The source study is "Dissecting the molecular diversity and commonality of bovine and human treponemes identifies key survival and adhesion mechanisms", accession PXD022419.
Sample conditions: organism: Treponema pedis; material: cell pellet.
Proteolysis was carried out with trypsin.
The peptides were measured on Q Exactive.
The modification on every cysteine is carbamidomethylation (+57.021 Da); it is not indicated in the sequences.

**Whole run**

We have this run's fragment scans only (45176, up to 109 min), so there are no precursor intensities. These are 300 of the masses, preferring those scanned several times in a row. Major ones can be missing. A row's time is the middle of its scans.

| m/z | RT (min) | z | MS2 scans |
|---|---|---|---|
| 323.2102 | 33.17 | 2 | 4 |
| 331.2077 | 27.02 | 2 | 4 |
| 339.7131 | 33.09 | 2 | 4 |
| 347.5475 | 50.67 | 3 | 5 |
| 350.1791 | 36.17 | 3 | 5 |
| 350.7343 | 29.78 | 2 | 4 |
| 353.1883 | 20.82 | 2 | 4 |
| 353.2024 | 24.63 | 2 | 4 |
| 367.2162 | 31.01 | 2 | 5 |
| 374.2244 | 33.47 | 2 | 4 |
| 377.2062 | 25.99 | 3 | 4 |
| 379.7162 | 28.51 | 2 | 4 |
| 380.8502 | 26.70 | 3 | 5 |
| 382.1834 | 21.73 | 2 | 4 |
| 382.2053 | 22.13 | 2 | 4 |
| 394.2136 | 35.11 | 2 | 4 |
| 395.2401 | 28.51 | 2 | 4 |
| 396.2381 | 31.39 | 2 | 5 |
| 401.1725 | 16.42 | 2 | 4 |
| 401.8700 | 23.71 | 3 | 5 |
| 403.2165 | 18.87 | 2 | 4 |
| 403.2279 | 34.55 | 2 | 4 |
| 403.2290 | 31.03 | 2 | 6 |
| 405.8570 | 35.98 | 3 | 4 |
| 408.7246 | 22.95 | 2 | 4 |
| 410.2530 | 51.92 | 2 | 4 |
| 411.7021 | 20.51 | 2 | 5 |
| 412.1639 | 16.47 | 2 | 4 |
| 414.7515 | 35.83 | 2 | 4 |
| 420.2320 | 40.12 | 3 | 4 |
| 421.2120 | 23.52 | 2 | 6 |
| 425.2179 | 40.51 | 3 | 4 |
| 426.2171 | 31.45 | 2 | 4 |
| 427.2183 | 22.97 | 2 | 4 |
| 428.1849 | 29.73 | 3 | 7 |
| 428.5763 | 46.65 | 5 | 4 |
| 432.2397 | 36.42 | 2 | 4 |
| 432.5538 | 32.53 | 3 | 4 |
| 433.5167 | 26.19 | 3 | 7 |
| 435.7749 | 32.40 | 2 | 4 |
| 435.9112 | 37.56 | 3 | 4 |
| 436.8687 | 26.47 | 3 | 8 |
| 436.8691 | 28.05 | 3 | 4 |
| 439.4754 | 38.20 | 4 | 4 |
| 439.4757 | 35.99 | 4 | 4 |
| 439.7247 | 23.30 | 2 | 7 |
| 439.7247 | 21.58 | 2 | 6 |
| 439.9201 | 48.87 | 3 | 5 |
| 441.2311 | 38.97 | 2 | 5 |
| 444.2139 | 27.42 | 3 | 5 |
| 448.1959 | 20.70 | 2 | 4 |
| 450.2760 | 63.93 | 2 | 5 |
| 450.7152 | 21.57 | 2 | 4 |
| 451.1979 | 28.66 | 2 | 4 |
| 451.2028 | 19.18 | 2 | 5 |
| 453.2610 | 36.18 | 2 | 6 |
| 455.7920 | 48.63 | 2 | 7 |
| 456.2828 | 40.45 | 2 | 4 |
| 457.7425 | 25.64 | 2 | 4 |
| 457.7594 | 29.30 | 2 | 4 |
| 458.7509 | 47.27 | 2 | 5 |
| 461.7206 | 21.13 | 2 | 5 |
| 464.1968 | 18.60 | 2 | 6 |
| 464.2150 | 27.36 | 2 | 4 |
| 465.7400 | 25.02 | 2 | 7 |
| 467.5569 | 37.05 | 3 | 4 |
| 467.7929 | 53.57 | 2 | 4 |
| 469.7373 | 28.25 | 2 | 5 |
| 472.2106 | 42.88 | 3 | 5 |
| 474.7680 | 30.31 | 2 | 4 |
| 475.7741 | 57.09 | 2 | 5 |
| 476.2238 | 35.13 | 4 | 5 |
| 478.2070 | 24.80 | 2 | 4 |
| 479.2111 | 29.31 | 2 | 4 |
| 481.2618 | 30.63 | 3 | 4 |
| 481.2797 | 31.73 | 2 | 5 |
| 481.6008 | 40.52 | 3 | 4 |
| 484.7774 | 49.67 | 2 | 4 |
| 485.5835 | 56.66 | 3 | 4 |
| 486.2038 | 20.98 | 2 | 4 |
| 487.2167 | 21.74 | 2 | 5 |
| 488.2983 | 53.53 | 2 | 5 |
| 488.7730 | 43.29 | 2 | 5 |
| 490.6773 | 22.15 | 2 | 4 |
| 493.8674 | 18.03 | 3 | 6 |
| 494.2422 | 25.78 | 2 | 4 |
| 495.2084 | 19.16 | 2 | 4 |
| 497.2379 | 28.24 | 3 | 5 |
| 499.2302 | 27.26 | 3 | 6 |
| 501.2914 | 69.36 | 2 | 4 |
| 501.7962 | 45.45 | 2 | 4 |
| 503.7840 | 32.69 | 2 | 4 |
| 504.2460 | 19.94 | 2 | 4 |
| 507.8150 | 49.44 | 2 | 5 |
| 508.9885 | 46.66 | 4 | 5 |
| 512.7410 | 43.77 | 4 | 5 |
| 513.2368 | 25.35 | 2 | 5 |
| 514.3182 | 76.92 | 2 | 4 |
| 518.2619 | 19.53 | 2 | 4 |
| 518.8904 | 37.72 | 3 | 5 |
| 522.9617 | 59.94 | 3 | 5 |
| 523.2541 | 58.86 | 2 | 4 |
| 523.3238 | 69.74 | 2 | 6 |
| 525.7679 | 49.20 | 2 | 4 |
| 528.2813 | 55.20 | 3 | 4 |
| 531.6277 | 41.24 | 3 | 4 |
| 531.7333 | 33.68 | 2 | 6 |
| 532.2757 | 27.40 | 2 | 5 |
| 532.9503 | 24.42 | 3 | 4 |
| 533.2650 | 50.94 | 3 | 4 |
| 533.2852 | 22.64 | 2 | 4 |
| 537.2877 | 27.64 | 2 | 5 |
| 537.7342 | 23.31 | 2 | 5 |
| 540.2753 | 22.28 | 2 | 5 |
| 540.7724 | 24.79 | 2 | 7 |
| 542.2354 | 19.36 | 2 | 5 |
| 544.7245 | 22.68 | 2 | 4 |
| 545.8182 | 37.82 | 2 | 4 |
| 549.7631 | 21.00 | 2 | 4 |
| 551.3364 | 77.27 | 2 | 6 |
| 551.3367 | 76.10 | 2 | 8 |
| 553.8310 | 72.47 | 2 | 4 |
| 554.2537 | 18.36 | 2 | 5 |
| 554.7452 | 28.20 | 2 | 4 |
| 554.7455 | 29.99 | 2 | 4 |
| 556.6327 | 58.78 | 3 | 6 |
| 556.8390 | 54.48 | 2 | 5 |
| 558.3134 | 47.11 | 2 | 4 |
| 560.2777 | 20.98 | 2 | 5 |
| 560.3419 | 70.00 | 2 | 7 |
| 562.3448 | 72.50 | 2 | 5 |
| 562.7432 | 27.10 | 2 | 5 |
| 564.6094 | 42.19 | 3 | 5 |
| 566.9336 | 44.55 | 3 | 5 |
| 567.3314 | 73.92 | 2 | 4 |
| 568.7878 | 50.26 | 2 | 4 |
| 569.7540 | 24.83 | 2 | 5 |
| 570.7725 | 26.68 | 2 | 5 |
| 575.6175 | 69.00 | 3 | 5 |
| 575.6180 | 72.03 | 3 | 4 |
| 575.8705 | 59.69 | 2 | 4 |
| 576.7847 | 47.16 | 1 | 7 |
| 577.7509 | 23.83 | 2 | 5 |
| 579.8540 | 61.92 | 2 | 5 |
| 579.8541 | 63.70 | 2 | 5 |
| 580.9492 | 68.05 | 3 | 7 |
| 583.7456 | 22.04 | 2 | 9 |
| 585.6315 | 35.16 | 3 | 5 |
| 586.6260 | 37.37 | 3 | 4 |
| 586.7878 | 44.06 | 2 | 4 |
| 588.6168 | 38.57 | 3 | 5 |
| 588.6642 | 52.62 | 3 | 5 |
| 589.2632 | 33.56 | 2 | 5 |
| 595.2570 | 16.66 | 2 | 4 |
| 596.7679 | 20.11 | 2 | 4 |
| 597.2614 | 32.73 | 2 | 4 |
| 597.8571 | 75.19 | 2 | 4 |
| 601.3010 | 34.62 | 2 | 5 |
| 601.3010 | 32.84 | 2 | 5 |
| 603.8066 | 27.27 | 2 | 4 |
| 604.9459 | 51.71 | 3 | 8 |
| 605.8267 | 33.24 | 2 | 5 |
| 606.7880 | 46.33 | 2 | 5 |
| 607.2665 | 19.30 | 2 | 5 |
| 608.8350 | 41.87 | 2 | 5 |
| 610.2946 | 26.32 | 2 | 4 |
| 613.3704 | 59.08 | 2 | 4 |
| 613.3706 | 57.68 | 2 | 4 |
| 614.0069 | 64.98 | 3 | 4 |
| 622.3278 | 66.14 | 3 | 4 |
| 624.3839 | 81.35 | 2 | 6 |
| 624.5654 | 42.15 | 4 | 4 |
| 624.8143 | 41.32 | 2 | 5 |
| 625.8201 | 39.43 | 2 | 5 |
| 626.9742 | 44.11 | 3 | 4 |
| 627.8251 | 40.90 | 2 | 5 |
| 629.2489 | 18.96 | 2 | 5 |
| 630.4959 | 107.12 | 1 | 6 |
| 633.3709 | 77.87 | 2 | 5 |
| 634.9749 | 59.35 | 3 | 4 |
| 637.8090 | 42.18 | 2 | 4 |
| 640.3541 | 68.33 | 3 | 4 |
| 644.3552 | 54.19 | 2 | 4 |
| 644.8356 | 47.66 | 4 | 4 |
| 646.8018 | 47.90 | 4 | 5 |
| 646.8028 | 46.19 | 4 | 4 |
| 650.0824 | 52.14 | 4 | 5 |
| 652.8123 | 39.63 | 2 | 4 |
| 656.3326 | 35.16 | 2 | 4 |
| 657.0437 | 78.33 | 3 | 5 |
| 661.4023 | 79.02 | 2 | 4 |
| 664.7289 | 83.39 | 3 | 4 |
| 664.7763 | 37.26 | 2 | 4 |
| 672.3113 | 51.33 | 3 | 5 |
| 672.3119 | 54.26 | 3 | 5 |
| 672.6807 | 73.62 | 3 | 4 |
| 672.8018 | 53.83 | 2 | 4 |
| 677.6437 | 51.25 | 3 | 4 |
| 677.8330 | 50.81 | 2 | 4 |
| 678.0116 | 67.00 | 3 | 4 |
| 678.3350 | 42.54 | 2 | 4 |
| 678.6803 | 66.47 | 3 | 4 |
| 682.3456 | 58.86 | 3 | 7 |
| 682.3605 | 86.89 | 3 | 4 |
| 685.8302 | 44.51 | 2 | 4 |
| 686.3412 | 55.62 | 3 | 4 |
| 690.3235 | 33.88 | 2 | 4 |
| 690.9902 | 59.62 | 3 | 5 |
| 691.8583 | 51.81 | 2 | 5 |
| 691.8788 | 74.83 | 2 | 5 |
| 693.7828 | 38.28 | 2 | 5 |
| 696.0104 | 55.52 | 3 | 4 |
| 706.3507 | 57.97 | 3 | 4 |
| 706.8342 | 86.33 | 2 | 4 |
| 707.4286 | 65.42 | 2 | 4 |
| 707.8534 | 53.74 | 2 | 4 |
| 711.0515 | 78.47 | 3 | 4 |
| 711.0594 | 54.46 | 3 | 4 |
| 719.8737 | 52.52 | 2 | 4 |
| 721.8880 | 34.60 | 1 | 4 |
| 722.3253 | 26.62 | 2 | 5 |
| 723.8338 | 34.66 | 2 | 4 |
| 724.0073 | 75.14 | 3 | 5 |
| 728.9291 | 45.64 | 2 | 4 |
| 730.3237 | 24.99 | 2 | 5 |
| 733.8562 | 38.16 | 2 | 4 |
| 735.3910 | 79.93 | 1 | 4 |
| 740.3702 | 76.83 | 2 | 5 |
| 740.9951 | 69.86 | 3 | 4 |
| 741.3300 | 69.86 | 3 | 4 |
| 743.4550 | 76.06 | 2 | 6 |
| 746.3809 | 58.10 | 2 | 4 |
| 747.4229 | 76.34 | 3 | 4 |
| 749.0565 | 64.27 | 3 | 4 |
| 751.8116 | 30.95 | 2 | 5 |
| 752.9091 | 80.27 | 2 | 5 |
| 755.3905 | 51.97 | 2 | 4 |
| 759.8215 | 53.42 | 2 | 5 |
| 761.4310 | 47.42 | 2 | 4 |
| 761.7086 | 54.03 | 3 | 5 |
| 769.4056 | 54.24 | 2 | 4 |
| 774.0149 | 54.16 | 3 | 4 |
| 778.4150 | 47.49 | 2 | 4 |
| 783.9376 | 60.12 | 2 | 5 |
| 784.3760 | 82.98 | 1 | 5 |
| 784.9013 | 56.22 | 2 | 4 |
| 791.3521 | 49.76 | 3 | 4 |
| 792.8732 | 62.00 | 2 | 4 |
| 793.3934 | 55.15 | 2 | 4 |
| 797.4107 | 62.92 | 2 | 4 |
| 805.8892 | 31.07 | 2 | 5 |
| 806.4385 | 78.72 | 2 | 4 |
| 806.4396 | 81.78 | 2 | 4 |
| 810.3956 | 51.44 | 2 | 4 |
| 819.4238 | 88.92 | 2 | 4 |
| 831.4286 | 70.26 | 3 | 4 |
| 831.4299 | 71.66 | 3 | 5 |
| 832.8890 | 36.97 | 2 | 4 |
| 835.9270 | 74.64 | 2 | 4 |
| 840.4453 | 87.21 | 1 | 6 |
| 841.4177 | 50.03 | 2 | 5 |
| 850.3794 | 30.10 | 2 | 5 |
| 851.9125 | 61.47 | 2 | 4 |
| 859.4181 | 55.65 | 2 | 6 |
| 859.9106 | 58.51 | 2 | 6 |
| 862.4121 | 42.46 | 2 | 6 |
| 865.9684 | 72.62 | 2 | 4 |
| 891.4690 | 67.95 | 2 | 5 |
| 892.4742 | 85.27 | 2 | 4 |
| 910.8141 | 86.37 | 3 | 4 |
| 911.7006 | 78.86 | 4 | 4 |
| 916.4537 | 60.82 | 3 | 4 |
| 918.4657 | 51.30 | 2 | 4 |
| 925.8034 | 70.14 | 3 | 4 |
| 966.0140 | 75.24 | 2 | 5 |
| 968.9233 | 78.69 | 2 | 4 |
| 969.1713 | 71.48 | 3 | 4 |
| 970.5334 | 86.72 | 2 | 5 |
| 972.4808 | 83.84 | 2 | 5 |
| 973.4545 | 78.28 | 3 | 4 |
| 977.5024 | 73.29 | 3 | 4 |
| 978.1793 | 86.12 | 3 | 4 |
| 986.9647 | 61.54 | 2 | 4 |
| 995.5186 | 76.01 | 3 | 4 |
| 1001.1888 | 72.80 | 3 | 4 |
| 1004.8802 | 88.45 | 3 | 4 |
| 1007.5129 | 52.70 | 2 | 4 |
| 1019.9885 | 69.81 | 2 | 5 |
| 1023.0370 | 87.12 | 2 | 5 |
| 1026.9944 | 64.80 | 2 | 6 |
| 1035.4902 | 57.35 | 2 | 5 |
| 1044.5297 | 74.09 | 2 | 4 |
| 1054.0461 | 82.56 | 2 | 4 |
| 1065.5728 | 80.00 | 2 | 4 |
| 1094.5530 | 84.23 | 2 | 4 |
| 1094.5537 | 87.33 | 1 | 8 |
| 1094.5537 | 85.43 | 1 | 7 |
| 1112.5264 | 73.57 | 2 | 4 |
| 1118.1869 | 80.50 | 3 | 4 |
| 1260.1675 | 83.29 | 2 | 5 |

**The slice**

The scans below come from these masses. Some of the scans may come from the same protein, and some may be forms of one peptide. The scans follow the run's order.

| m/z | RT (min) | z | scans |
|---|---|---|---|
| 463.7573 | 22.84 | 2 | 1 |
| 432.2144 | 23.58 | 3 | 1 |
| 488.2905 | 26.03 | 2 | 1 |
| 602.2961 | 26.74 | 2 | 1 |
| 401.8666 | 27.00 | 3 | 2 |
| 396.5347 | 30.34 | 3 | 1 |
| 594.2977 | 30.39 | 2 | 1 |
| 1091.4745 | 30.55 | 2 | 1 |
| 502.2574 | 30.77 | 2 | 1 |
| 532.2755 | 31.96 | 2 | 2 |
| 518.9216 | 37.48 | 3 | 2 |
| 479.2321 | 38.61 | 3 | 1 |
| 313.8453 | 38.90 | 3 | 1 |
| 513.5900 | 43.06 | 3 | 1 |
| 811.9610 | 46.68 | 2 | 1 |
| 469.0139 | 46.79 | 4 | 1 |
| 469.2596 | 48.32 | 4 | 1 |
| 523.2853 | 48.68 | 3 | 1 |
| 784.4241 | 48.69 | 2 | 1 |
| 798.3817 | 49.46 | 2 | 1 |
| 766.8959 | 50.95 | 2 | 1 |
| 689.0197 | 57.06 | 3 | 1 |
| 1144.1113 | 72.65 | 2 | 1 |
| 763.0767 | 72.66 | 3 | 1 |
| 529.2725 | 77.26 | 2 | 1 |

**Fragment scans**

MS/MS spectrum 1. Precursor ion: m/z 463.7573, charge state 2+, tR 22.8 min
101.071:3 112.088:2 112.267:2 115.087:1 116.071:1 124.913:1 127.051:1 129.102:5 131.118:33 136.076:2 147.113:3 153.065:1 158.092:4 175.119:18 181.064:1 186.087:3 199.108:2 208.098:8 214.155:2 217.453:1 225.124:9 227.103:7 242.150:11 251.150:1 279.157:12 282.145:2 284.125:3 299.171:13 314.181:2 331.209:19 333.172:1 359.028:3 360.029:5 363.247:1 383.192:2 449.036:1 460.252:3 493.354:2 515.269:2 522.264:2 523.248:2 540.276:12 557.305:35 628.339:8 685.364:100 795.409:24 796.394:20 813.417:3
Plausible peptides: {"LQGAPEGVR": "99%"}
Interpreted peaks: 175.119 [y1] | 331.209 [y3] | 460.252 [y4] | 557.305 [y5] | 279.157 [y5^2+] | 628.339 [y6] | 685.364 [y7] | 813.417 [y8] | 242.150 [b2] | 299.171 [b3] | 158.092 [y1-NH3] | 314.181 [y3-NH3] | 540.276 [y5-NH3] | 795.409 [y8-H2O] | 796.394 [y8-NH3] | 225.124 [b2-NH3] | 282.145 [b3-NH3] | 214.155 [a2] | 186.087 [int(QG)] | 199.108 [int(PE-CO)] | 227.103 [int(PE)] | 284.125 [int(PEG)] | 383.192 [int(PEGV)] | 101.071 [imm Q] | 112.088 [imm R-NH3]

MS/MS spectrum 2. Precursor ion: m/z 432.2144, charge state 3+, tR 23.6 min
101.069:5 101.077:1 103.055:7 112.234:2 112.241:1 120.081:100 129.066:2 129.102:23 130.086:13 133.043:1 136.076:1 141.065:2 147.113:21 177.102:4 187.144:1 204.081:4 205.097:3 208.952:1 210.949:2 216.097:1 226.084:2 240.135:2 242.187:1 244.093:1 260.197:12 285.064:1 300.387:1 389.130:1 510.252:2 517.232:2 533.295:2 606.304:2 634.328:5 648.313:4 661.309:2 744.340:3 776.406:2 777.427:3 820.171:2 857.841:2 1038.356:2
Plausible peptides: {"FGANEKDTGDIK": "99%"}
Interpreted peaks: 147.113 [y1] | 260.197 [y2] | 533.295 [y5] | 648.313 [y6] | 776.406 [y7] | 510.252 [y9^2+] | 205.097 [b2] | 129.102 [y1-H2O] | 130.086 [y1-NH3] | 242.187 [y2-H2O] | 744.340 [b7-H2O] | 177.102 [a2] | 129.066 [int(GA)] | 216.097 [int(NE-CO)] | 226.084 [int(NE-H2O)] | 244.093 [int(NE)] | 389.130 [int(DTGD)] | 120.081 [imm F]

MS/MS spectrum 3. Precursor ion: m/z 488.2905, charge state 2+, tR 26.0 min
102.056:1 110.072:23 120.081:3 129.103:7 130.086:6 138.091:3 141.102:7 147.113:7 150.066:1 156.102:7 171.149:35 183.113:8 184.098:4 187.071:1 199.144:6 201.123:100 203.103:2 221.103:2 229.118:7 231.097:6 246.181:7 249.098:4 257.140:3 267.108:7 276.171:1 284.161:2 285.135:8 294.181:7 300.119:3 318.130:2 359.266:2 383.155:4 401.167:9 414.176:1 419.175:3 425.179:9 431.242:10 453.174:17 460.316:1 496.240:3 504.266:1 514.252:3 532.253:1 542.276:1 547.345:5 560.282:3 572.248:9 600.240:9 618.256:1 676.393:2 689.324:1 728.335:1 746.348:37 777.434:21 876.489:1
Plausible peptides: {"VVTESTIVK": "99%"}
Interpreted peaks: 147.113 [y1] | 246.181 [y2] | 359.266 [y3] | 460.316 [y4] | 547.345 [y5] | 676.393 [y6] | 777.434 [y7] | 199.144 [b2] | 129.103 [y1-H2O] | 130.086 [y1-NH3] | 171.149 [a2] | 300.119 [int(TES-H2O)] | 318.130 [int(TES)] | 419.175 [int(TEST)] | 102.056 [imm E]
Likely co-fragmented peptide: DLGEEHFK, 2+, precursor 487.73. Ions: 229.118 [b2] | 294.181 [y2] | 431.242 [y3] | 560.282 [y4] | 689.324 [y5] | 746.348 [y6]

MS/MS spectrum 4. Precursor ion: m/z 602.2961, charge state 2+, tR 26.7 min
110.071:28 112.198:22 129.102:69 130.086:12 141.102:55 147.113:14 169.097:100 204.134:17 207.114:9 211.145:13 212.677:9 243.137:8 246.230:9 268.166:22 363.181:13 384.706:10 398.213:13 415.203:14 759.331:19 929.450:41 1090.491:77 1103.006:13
Plausible peptides: {"IPAVM(+15.99)YDGHGK": "99%"}
Interpreted peaks: 147.113 [y1] | 204.134 [y2] | 398.213 [y4] | 1090.491 [y10] | 211.145 [b2] | 129.102 [y1-H2O] | 130.086 [y1-NH3] | 929.450 [y9-CH4SO] | 268.166 [int(PAV)] | 415.203 [int(PAVM(+15.99))] | 110.071 [imm H]

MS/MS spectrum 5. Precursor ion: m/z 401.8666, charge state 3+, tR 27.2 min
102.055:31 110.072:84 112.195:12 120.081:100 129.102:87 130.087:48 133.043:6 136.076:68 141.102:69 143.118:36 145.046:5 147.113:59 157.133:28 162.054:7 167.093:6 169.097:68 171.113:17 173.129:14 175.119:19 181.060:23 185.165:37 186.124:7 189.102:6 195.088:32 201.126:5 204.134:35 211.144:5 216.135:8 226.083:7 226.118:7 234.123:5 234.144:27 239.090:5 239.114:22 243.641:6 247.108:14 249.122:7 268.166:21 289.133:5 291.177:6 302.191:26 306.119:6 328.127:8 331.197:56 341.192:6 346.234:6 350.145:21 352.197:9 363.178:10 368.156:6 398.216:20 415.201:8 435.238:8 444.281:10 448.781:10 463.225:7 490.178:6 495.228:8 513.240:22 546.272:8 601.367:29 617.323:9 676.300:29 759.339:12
The same neutral mass as scan 4, at another charge and at about the same time. Shared peaks include scan 4's b2, y1, y2 and y4.
Plausible peptides: {"IPAVM(+15.99)YDGHGK": "99%"}
Interpreted peaks: 147.113 [y1] | 204.134 [y2] | 341.192 [y3] | 398.216 [y4] | 513.240 [y5] | 676.300 [y6] | 211.144 [b2] | 129.102 [y1-H2O] | 130.087 [y1-NH3] | 186.124 [y2-H2O] | 495.228 [y5-H2O] | 759.339 [y7-CH4SO] | 268.166 [int(PAV)] | 415.201 [int(PAVM(+15.99))] | 110.072 [imm H] | 136.076 [imm Y]

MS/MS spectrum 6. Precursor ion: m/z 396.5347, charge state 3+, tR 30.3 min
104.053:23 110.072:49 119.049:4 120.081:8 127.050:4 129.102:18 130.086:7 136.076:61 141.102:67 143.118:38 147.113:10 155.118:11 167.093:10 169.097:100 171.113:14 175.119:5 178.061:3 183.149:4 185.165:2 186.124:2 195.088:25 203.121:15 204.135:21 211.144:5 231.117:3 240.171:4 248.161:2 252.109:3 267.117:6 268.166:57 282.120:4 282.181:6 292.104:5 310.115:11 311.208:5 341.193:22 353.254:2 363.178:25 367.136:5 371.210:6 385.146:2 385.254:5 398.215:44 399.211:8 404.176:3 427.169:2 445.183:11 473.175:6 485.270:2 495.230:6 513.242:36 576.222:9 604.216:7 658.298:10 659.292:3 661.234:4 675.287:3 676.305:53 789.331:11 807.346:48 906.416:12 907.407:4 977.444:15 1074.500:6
Against scan 4, the neutral mass is about 16.00 Da lighter. Recurring here: scan 4's b2, y1, y2 and y4. Shifted by that mass: that scan's y10 to 1074.500.
Plausible peptides: {"IPAVMYDGHGK": "99%"}
Interpreted peaks: 147.113 [y1] | 204.135 [y2] | 341.193 [y3] | 398.215 [y4] | 513.242 [y5] | 676.305 [y6] | 807.346 [y7] | 404.176 [y7^2+] | 906.416 [y8] | 977.444 [y9] | 1074.500 [y10] | 211.144 [b2] | 282.181 [b3] | 129.102 [y1-H2O] | 130.086 [y1-NH3] | 186.124 [y2-H2O] | 495.230 [y5-H2O] | 658.298 [y6-H2O] | 789.331 [y7-H2O] | 183.149 [a2] | 141.102 [int(PA-CO)] | 143.118 [int(AV-CO)] | 167.093 [int(GH-CO)] | 169.097 [int(PA)] | 171.113 [int(AV)] | 195.088 [int(GH)] | 203.121 [int(VM-CO)] | 231.117 [int(VM)] | 252.109 [int(GHG)] | 268.166 [int(PAV)] | 310.115 [int(DGH)] | 367.136 [int(DGHG)] | 473.175 [int(YDGH)] | 104.053 [imm M] | 110.072 [imm H] | 136.076 [imm Y]

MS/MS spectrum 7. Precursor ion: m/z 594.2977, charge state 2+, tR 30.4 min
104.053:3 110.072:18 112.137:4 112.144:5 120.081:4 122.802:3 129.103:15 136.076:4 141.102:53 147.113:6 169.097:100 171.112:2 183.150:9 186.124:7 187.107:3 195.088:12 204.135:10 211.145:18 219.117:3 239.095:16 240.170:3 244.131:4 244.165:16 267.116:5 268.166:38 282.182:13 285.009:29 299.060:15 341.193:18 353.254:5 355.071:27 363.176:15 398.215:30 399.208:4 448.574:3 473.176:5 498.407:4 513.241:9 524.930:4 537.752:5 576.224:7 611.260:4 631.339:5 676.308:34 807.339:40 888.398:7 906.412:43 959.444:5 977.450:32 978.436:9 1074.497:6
The same neutral mass as scan 6, in a different charge state and at about the same time. Recurring here: that scan's y3, y4, y5, y6, y7, y8, y9 and y10.
Plausible peptides: {"IPAVMYDGHGK": "99%"}
Interpreted peaks: 147.113 [y1] | 204.135 [y2] | 341.193 [y3] | 398.215 [y4] | 513.241 [y5] | 676.308 [y6] | 807.339 [y7] | 906.412 [y8] | 977.450 [y9] | 1074.497 [y10] | 537.752 [y10^2+] | 211.145 [b2] | 282.182 [b3] | 129.103 [y1-H2O] | 186.124 [y2-H2O] | 187.107 [y2-NH3] | 888.398 [y8-H2O] | 959.444 [y9-H2O] | 183.150 [a2] | 141.102 [int(PA-CO)] | 169.097 [int(PA)] | 171.112 [int(AV)] | 195.088 [int(GH)] | 268.166 [int(PAV)] | 399.208 [int(PAVM)] | 473.176 [int(YDGH)] | 104.053 [imm M] | 110.072 [imm H] | 136.076 [imm Y]

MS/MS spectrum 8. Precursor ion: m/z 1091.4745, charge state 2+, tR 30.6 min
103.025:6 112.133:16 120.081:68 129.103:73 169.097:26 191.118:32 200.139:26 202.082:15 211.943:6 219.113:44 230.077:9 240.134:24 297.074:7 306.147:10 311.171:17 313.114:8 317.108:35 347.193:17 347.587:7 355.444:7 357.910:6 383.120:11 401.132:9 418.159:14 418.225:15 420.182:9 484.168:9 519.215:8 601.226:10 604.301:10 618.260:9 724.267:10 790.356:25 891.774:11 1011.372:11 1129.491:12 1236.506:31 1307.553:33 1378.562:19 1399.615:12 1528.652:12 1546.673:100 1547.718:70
Plausible peptides: {"FASNDTPAAASTEEGEGEAKAE": "90%"}
Interpreted peaks: 347.193 [y3] | 418.225 [y4] | 604.301 [y6] | 790.356 [y8] | 1236.506 [y12] | 1307.553 [y13] | 1546.673 [y16] | 219.113 [b2] | 306.147 [b3] | 420.182 [b4] | 1528.652 [y16-H2O] | 618.260 [b6-H2O] | 191.118 [a2] | 169.097 [int(PA)] | 200.139 [int(AK)] | 202.082 [int(SN)] | 230.077 [int(ND)] | 240.134 [int(PAA)] | 311.171 [int(PAAA)] | 317.108 [int(SND)] | 418.159 [int(SNDT)] | 120.081 [imm F]

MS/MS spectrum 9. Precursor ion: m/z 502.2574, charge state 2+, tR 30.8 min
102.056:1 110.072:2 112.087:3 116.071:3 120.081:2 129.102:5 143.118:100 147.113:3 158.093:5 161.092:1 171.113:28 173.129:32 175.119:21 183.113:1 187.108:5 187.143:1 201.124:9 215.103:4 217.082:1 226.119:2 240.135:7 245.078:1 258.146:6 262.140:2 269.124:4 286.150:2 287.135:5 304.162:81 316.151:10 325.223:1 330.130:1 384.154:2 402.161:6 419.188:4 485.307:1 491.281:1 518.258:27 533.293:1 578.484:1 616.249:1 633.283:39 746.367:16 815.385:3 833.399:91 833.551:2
Plausible peptides: {"AVSLDVDER": "99%"}
Interpreted peaks: 175.119 [y1] | 304.162 [y2] | 419.188 [y3] | 518.258 [y4] | 633.283 [y5] | 746.367 [y6] | 833.399 [y7] | 171.113 [b2] | 258.146 [b3] | 158.093 [y1-NH3] | 286.150 [y2-H2O] | 287.135 [y2-NH3] | 402.161 [y3-NH3] | 815.385 [y7-H2O] | 240.135 [b3-H2O] | 143.118 [a2] | 173.129 [int(SL-CO)] | 183.113 [int(SL-H2O)] | 187.108 [int(VS)] | 201.124 [int(SL)] | 215.103 [int(DV)] | 217.082 [int(DE-CO)] | 245.078 [int(DE)] | 316.151 [int(SLD)] | 330.130 [int(DVD)] | 102.056 [imm E] | 112.087 [imm R-NH3]

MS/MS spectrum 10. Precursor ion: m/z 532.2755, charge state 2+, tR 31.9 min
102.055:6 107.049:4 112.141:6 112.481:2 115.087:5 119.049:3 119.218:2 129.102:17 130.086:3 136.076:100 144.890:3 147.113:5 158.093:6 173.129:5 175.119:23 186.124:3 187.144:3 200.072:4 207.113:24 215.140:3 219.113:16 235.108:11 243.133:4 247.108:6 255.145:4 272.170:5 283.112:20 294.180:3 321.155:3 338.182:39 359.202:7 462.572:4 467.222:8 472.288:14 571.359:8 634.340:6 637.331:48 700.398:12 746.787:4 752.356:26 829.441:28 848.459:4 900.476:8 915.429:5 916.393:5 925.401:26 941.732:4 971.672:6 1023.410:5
Plausible peptides: {"YAEEVLSPR": "99%"}
Interpreted peaks: 175.119 [y1] | 272.170 [y2] | 359.202 [y3] | 472.288 [y4] | 571.359 [y5] | 700.398 [y6] | 829.441 [y7] | 900.476 [y8] | 235.108 [b2] | 158.093 [y1-NH3] | 255.145 [y2-NH3] | 207.113 [a2] | 102.055 [imm E] | 136.076 [imm Y]

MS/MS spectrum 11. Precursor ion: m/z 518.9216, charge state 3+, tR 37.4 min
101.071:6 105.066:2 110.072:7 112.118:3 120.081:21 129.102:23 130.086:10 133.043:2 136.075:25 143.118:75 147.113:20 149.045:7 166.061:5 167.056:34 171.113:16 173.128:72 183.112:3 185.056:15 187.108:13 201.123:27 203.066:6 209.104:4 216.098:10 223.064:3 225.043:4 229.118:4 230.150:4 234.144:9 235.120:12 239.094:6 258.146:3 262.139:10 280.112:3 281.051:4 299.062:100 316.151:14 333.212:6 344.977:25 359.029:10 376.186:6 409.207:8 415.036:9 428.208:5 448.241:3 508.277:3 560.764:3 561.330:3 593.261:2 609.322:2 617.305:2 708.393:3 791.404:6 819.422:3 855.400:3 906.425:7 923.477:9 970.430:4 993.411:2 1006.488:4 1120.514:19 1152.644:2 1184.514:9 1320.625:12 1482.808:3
Compared with scan 9, this peptide measures about 551.24 Da heavier. The peaks in common include that scan's b2 and b3. Shifted by that mass: that scan's y2 to 855.400 (y6 here), y3 to 970.430 (y7 here), y5 to 1184.514 (y9 here).
Plausible peptides: {"AVSLDVDEREFM(+15.99)K": "99%"}
Interpreted peaks: 147.113 [y1] | 855.400 [y6] | 428.208 [y6^2+] | 970.430 [y7] | 1184.514 [y9] | 171.113 [b2] | 258.146 [b3] | 129.102 [y1-H2O] | 130.086 [y1-NH3] | 791.404 [y6-CH4SO] | 143.118 [a2] | 230.150 [a3] | 316.151 [int(SLD)] | 120.081 [imm F]

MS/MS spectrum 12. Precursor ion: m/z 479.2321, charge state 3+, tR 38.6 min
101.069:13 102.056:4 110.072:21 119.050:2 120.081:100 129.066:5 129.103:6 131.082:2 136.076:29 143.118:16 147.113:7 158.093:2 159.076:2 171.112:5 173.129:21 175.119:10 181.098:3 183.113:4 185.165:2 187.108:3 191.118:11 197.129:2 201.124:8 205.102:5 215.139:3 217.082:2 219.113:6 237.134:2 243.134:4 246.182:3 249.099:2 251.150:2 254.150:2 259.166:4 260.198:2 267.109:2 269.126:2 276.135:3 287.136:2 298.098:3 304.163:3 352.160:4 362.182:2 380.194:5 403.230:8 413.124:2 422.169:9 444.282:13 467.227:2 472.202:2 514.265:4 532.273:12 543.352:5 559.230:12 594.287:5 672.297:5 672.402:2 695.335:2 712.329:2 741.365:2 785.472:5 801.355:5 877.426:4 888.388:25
Plausible peptides: {"IEHVDFYEVER": "99%"}
Interpreted peaks: 175.119 [y1] | 304.163 [y2] | 403.230 [y3] | 532.273 [y4] | 695.335 [y5] | 243.134 [b2] | 380.194 [b3] | 594.287 [b5] | 741.365 [b6] | 158.093 [y1-NH3] | 287.136 [y2-NH3] | 514.265 [y4-H2O] | 362.182 [b3-H2O] | 215.139 [a2] | 237.134 [int(HV)] | 249.099 [int(EH-H2O)] | 267.109 [int(EH)] | 352.160 [int(HVD)] | 102.056 [imm E] | 110.072 [imm H] | 120.081 [imm F] | 136.076 [imm Y]
Likely co-fragmented peptide: GAFASLSELHCDK, 3+, precursor 478.90. Ions: 129.066 [b2] | 147.113 [y1] | 276.135 [b3] | 422.169 [y3] | 559.230 [y4] | 801.355 [y6] | 888.388 [y7]

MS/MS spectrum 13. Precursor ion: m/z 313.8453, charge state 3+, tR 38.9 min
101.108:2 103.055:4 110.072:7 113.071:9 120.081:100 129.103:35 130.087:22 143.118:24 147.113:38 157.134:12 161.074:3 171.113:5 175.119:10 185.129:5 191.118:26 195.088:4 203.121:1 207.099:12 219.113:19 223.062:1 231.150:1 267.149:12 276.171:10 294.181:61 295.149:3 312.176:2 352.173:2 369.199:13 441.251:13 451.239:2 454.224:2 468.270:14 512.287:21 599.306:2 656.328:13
Plausible peptides: {"GLLGMVGHR": "99%"}
Interpreted peaks: 175.119 [y1] | 312.176 [y2] | 369.199 [y3] | 468.270 [y4] | 599.306 [y5] | 656.328 [y6] | 171.113 [b2] | 295.149 [y2-NH3] | 352.173 [y3-NH3] | 451.239 [y4-NH3] | 143.118 [a2] | 110.072 [imm H]

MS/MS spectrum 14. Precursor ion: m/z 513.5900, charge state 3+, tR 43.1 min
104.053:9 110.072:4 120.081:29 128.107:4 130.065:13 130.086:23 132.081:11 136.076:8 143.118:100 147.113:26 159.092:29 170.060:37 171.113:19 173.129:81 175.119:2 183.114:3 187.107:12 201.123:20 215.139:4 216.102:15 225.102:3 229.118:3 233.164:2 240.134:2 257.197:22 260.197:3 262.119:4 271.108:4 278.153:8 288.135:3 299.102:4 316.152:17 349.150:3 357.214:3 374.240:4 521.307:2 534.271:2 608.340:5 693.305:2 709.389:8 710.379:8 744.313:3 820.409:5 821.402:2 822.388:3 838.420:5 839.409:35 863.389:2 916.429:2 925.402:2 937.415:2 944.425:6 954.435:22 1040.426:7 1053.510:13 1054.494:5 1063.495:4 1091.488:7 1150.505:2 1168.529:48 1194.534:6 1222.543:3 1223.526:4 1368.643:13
Compared with scan 11, the neutral mass is about 15.99 Da lighter. Recurring here: that scan's b2 and y1. Moved by the same mass: that scan's y6 to 839.409, y7 to 954.435, y9 to 1168.529.
Plausible peptides: {"AVSLDVDEREFMK": "99%"}
Interpreted peaks: 147.113 [y1] | 278.153 [y2] | 839.409 [y6] | 954.435 [y7] | 1053.510 [y8] | 1168.529 [y9] | 1368.643 [y11] | 171.113 [b2] | 130.086 [y1-NH3] | 821.402 [y6-H2O] | 822.388 [y6-NH3] | 937.415 [y7-NH3] | 240.134 [b3-H2O] | 143.118 [a2] | 173.129 [int(SL-CO)] | 183.114 [int(SL-H2O)] | 187.107 [int(VS)] | 201.123 [int(SL)] | 229.118 [int(LD)] | 316.152 [int(SLD)] | 104.053 [imm M] | 120.081 [imm F]

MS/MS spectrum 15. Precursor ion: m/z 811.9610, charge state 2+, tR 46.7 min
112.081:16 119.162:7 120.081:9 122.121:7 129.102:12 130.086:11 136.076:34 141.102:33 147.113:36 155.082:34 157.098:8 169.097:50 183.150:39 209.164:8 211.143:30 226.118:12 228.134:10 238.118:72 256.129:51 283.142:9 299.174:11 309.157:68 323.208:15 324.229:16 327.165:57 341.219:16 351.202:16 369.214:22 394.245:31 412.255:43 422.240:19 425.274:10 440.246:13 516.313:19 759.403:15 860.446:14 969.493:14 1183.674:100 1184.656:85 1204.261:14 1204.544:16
Plausible peptides: {"APGTIPIITNEGAAAVK": "99%"}
Interpreted peaks: 147.113 [y1] | 516.313 [y6] | 759.403 [y8] | 860.446 [y9] | 1183.674 [y12] | 169.097 [b2] | 226.118 [b3] | 327.165 [b4] | 440.246 [b5] | 129.102 [y1-H2O] | 130.086 [y1-NH3] | 309.157 [b4-H2O] | 422.240 [b5-H2O] | 141.102 [a2] | 412.255 [a5] | 155.082 [int(PG)] | 183.150 [int(IP-CO)] | 211.143 [int(IP)] | 238.118 [int(PGT-H2O)] | 256.129 [int(PGT)] | 324.229 [int(IPI)] | 369.214 [int(PGTI)] | 425.274 [int(TIPI)]

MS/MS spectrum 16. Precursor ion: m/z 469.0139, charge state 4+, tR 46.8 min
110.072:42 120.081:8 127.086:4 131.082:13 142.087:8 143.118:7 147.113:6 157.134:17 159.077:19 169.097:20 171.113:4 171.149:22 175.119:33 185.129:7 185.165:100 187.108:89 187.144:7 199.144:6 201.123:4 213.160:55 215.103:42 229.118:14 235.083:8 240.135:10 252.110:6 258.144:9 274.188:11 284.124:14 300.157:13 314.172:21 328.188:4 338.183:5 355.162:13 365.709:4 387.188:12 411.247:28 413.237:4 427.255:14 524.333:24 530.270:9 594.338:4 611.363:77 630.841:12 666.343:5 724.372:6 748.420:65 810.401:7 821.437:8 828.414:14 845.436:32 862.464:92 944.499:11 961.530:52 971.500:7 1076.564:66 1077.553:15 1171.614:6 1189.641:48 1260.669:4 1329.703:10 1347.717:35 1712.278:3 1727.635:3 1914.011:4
Plausible peptides: {"IVVDVSALDVNHSLHVR": "99%"}
Interpreted peaks: 175.119 [y1] | 274.188 [y2] | 411.247 [y3] | 524.333 [y4] | 611.363 [y5] | 748.420 [y6] | 862.464 [y7] | 961.530 [y8] | 1076.564 [y9] | 1189.641 [y10] | 1260.669 [y11] | 630.841 [y11^2+] | 1347.717 [y12] | 213.160 [b2] | 427.255 [b4] | 594.338 [y5-NH3] | 365.709 [y6-H2O^2+] | 845.436 [y7-NH3] | 944.499 [y8-NH3] | 530.270 [y9-NH3^2+] | 1329.703 [y12-H2O] | 666.343 [b13-H2O^2+] | 185.165 [a2] | 131.082 [int(SA-CO)] | 157.134 [int(AL-CO)] | 159.077 [int(SA)] | 169.097 [int(VS-H2O)] | 171.149 [int(VV-CO)] | 185.129 [int(AL)] | 187.108 [int(VS)] | 199.144 [int(VV)] | 201.123 [int(SL)] | 215.103 [int(VD)] | 229.118 [int(LD)] | 240.135 [int(VSA-H2O)] | 252.110 [int(NH)] | 258.144 [int(VSA)] | 300.157 [int(ALD)] | 314.172 [int(VVD)] | 328.188 [int(LDV)] | 338.183 [int(HSL)] | 387.188 [int(SALD)] | 413.237 [int(VVDV)] | 110.072 [imm H]

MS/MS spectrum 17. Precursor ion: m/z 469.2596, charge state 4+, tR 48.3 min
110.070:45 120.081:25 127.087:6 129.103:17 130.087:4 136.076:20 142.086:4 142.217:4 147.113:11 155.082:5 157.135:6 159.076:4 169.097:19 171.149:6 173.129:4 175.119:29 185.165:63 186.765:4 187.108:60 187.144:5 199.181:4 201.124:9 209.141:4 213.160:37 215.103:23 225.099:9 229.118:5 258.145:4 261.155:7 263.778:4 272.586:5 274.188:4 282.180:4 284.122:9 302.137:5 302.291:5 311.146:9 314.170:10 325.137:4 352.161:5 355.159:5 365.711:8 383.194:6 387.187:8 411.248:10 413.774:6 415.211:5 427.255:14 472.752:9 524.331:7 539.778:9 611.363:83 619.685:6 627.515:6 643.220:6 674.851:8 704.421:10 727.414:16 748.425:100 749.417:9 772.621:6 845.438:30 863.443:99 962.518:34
Relative to scan 16, the neutral mass is about 0.98 Da heavier. The peaks in common include scan 16's b2, b4, y1, y2, y3, y4, y5 and y6. Shifted by that mass: scan 16's y7 to 863.443, y8 to 962.518.
Plausible peptides: {"IVVDVSALDVN(+0.98)HSLHVR": "98%"}
Interpreted peaks: 175.119 [y1] | 274.188 [y2] | 411.248 [y3] | 524.331 [y4] | 611.363 [y5] | 748.425 [y6] | 863.443 [y7] | 962.518 [y8] | 674.851 [y12^2+] | 213.160 [b2] | 427.255 [b4] | 365.711 [y6-H2O^2+] | 845.438 [y7-H2O] | 472.752 [y8-H2O^2+] | 185.165 [a2] | 159.076 [int(SA)] | 169.097 [int(VS-H2O)] | 173.129 [int(SL-CO)] | 187.108 [int(VS)] | 201.124 [int(SL)] | 215.103 [int(VD)] | 225.099 [int(HS)] | 229.118 [int(LD)] | 258.145 [int(VSA)] | 284.122 [int(DVS-H2O)] | 302.137 [int(DVS)] | 314.170 [int(VVD)] | 352.161 [int(VN(+0.98)H)] | 387.187 [int(SALD)] | 110.070 [imm H]

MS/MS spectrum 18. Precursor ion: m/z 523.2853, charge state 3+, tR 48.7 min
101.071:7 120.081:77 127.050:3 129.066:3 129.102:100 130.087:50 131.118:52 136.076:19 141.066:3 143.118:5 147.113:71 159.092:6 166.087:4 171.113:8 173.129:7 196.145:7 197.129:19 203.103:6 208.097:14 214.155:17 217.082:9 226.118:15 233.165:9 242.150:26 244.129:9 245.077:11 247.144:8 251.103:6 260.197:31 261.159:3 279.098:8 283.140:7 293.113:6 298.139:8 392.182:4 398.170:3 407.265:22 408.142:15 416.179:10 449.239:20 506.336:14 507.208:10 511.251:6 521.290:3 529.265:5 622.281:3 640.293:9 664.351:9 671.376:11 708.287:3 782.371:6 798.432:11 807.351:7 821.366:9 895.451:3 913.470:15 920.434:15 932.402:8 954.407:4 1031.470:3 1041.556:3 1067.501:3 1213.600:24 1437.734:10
Plausible peptides: {"IQLGDKDYEVFIK": "99%"}
Interpreted peaks: 147.113 [y1] | 260.197 [y2] | 407.265 [y3] | 506.336 [y4] | 798.432 [y6] | 913.470 [y7] | 1041.556 [y8] | 521.290 [y8^2+] | 1213.600 [y10] | 242.150 [b2] | 129.102 [y1-H2O] | 130.087 [y1-NH3] | 895.451 [y7-H2O] | 1437.734 [y12-NH3] | 214.155 [a2] | 143.118 [int(LG-CO)] | 171.113 [int(LG)] | 233.165 [int(FI-CO)] | 244.129 [int(DK)] | 247.144 [int(VF)] | 251.103 [int(DY-CO)] | 261.159 [int(FI)] | 279.098 [int(DY)] | 293.113 [int(YE)] | 392.182 [int(YEV)] | 408.142 [int(DYE)] | 416.179 [int(GDKD)] | 507.208 [int(DYEV)] | 101.071 [imm Q] | 120.081 [imm F] | 136.076 [imm Y]

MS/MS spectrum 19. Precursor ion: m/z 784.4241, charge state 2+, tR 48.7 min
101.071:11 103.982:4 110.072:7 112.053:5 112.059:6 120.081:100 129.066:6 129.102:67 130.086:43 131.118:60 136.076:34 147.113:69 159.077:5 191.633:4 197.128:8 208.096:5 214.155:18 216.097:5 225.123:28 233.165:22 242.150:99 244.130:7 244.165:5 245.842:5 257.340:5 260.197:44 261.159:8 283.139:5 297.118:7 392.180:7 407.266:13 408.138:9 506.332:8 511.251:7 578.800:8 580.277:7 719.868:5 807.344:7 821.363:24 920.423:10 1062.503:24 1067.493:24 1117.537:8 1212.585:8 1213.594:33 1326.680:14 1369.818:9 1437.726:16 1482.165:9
The same neutral mass as scan 18, at another charge and at about the same time. Shared peaks include that scan's b2, y1, y2, y3, y4 and y10.
Plausible peptides: {"IQLGDKDYEVFIK": "99%"}
Interpreted peaks: 147.113 [y1] | 260.197 [y2] | 407.266 [y3] | 506.332 [y4] | 578.800 [y9^2+] | 1213.594 [y10] | 1326.680 [y11] | 242.150 [b2] | 1062.503 [b9] | 129.102 [y1-H2O] | 130.086 [y1-NH3] | 1437.726 [y12-NH3] | 225.123 [b2-NH3] | 214.155 [a2] | 233.165 [int(FI-CO)] | 244.130 [int(DK)] | 261.159 [int(FI)] | 392.180 [int(YEV)] | 408.138 [int(DYE)] | 101.071 [imm Q] | 120.081 [imm F] | 136.076 [imm Y]

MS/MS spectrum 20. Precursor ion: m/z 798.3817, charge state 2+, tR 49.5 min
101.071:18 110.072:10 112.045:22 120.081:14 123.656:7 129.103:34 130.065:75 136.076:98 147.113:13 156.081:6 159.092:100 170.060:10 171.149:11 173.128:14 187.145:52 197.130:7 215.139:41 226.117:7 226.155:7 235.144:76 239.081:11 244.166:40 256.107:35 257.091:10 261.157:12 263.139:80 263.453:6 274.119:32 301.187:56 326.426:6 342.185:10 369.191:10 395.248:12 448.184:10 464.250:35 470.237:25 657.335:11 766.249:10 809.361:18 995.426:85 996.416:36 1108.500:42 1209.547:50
Plausible peptides: {"WSITIGENCAYGPK": "99%"}
Interpreted peaks: 147.113 [y1] | 244.166 [y2] | 301.187 [y3] | 464.250 [y4] | 809.361 [y7] | 995.426 [y9] | 1108.500 [y10] | 1209.547 [y11] | 274.119 [b2] | 129.103 [y1-H2O] | 226.155 [y2-H2O] | 256.107 [b2-H2O] | 369.191 [b3-H2O] | 470.237 [b4-H2O] | 187.145 [int(IT-CO)] | 197.130 [int(IT-H2O)] | 215.139 [int(IT)] | 136.076 [imm Y] | 159.092 [imm W]

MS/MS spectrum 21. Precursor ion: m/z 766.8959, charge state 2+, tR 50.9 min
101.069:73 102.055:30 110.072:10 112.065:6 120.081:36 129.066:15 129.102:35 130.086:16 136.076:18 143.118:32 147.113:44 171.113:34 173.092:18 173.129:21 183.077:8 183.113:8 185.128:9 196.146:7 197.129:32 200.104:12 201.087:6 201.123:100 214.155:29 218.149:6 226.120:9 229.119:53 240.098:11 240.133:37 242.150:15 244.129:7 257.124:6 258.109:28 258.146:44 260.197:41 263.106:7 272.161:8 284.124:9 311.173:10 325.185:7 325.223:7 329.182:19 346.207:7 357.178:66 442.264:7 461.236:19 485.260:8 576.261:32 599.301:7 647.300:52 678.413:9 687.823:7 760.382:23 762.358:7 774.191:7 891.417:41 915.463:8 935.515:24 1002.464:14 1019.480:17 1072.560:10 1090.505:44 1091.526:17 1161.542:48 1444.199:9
Plausible peptides: {"GLSLAAQMLADDQAK isolated at M+1": "99%"}
Interpreted peaks: 147.113 [y1] | 218.149 [y2] | 346.207 [y3] | 461.236 [y4] | 576.261 [y5] | 647.300 [y6] | 760.382 [y7] | 891.417 [y8] | 1019.480 [y9] | 1090.505 [y10] | 1161.542 [y11] | 171.113 [b2] | 258.146 [b3] | 442.264 [b5] | 129.102 [y1-H2O] | 130.086 [y1-NH3] | 201.123 [y2-NH3] | 329.182 [y3-NH3] | 1002.464 [y9-NH3] | 240.133 [b3-H2O] | 143.118 [a2] | 185.128 [int(LA)] | 200.104 [int(AQ)] | 272.161 [int(SLA)]

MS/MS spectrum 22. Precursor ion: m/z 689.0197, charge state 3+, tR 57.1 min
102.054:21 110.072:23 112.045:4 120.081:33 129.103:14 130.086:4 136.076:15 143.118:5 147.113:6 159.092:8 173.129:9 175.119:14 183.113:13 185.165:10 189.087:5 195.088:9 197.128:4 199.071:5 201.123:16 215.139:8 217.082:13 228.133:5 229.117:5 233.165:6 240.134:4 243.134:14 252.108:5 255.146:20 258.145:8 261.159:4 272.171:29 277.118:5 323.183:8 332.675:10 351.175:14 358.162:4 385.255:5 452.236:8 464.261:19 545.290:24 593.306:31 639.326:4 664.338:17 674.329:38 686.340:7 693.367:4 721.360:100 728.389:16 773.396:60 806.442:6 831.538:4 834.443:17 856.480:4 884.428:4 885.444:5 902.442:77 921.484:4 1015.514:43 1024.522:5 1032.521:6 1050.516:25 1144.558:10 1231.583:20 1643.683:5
Plausible peptides: {"HGGVLEAGISEIEVECLPR": "99%"}
Interpreted peaks: 175.119 [y1] | 272.171 [y2] | 385.255 [y3] | 545.290 [y4] | 674.329 [y5] | 773.396 [y6] | 902.442 [y7] | 1015.514 [y8] | 1144.558 [y9] | 1231.583 [y10] | 195.088 [b2] | 252.108 [b3] | 351.175 [b4] | 464.261 [b5] | 593.306 [b6] | 664.338 [b7] | 332.675 [b7^2+] | 721.360 [b8] | 834.443 [b9] | 921.484 [b10] | 1050.516 [b11] | 255.146 [y2-NH3] | 884.428 [y7-H2O] | 452.236 [b10-H2O^2+] | 1032.521 [b11-H2O] | 323.183 [a4] | 693.367 [a8] | 173.129 [int(IS-CO)] | 183.113 [int(IS-H2O)] | 189.087 [int(SE-CO)] | 199.071 [int(SE-H2O)] | 201.123 [int(IS)] | 215.139 [int(LE-CO)] | 217.082 [int(SE)] | 229.117 [int(EV)] | 240.134 [int(GIS-H2O)] | 243.134 [int(LE)] | 258.145 [int(GIS)] | 358.162 [int(EVE)] | 102.054 [imm E] | 110.072 [imm H]

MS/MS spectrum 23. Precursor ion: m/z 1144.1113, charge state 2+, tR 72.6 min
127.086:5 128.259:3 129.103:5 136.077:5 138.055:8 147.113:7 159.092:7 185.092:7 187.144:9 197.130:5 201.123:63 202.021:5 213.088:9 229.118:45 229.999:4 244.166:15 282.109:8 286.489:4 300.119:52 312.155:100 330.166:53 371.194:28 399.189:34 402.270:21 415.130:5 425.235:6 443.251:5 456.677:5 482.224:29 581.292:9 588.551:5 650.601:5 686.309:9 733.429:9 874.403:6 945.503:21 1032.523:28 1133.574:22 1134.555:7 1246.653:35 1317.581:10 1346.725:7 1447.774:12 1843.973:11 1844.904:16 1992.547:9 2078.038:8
Plausible peptides: {"DITLPSDVTVLTSPDMTVAAIK": "90%"}
Interpreted peaks: 147.113 [y1] | 402.270 [y4] | 733.429 [y7] | 945.503 [y9] | 1032.523 [y10] | 1133.574 [y11] | 1246.653 [y12] | 229.118 [b2] | 330.166 [b3] | 443.251 [b4] | 129.103 [y1-H2O] | 312.155 [b3-H2O] | 425.235 [b4-H2O] | 201.123 [a2] | 185.092 [int(PS)] | 213.088 [int(PD)] | 282.109 [int(PSD-H2O)] | 300.119 [int(PSD)] | 399.189 [int(PSDV)]

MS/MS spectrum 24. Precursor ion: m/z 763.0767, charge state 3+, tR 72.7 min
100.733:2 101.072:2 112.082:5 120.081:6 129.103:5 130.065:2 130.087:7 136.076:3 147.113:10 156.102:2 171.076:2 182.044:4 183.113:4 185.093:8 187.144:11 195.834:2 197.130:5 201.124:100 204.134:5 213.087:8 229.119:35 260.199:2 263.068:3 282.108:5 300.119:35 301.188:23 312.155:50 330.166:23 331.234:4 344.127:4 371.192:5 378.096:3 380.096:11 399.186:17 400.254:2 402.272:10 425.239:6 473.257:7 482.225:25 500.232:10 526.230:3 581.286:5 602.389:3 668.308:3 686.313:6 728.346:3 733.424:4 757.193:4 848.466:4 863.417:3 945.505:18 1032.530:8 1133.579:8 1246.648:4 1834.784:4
Same neutral mass as scan 23, in a different charge state and at about the same time. The peaks in common include scan 23's b2, b3, y1, y4, y7, y9, y10 and y11.
Plausible peptides: {"DITLPSDVTVLTSPDMTVAAIK": "99%"}
Interpreted peaks: 147.113 [y1] | 260.199 [y2] | 331.234 [y3] | 402.272 [y4] | 602.389 [y6] | 733.424 [y7] | 848.466 [y8] | 945.505 [y9] | 473.257 [y9^2+] | 1032.530 [y10] | 1133.579 [y11] | 229.119 [b2] | 330.166 [b3] | 129.103 [y1-H2O] | 130.087 [y1-NH3] | 312.155 [b3-H2O] | 425.239 [b4-H2O] | 201.124 [a2] | 185.093 [int(PS)] | 213.087 [int(PD)] | 282.108 [int(PSD-H2O)] | 300.119 [int(PSD)] | 344.127 [int(PDM)] | 399.186 [int(PSDV)] | 500.232 [int(PSDVT)]

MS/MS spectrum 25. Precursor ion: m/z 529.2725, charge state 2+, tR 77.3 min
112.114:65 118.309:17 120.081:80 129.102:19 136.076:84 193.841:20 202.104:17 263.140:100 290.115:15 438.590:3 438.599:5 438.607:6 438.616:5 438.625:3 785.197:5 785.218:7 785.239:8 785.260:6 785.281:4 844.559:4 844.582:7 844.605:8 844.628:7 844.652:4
Plausible peptides: none found

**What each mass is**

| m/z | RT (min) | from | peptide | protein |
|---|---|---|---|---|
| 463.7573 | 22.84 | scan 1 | LQGAPEGVR | rplY |
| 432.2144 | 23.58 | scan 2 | FGANEKDTGDIK | rpsO |
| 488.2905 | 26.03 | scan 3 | VVTESTIVK | rplY |
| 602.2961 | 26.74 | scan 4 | IPAVM(+15.99)YDGHGK | rplY |
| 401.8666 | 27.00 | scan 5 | IPAVM(+15.99)YDGHGK | rplY |
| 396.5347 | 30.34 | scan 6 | IPAVMYDGHGK | rplY |
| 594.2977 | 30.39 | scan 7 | IPAVMYDGHGK | rplY |
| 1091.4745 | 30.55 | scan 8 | FASNDTPAAASTEEGEGEAKAE | rplY |
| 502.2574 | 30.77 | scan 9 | AVSLDVDER | rplY |
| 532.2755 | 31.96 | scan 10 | YAEEVLSPR | Lipoprotein (S6A946) |
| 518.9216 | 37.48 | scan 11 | AVSLDVDEREFM(+15.99)K | rplY |
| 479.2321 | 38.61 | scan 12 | IEHVDFYEVER | rplY |
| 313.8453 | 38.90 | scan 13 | GLLGMVGHR | rpsO |
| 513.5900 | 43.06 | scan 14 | AVSLDVDEREFMK | rplY |
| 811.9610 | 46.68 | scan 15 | APGTIPIITNEGAAAVK | Lipoprotein (S6A946) |
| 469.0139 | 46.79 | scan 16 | IVVDVSALDVNHSLHVR | rplY |
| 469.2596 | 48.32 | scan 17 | IVVDVSALDVN(+0.98)HSLHVR | rplY |
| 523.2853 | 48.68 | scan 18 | IQLGDKDYEVFIK | rplY |
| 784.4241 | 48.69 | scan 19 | IQLGDKDYEVFIK | rplY |
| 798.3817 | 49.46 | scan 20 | WSITIGENCAYGPK | Lipoprotein (S6A946) |
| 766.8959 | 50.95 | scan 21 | GLSLAAQMLADDQAK isolated at M+1 | Lipoprotein (S6A946) |
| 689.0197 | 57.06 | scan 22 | HGGVLEAGISEIEVECLPR | rplY |
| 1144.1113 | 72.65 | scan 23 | DITLPSDVTVLTSPDMTVAAIK | rplY |
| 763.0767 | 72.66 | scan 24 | DITLPSDVTVLTSPDMTVAAIK | rplY |
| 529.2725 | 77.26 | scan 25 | not assigned | - |

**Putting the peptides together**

- Scans 1, 3, 4, 5, 6, 7, 8, 9, 11, 12, 14, 16, 17, 18, 19, 22, 23 and 24: 11 peptides of Large ribosomal subunit protein bL25 (rplY, S6A8L3, Treponema pedis). These scans cover residues 24-47, 51-72, 83-93, 105-132 and 138-198 of its 198 residues.
- Scans 2 and 13: 2 peptides of Small ribosomal subunit protein uS15 (rpsO, S5ZLJ9, Treponema pedis). These scans cover residues 15-26 and 55-63 of its 89 residues.
- Scans 10, 15, 20 and 21: 4 peptides of Lipoprotein (TPE_2465, S6A946, Treponema pedis). These scans cover residues 63-71, 82-98, 118-132 and 156-169 of its 228 residues.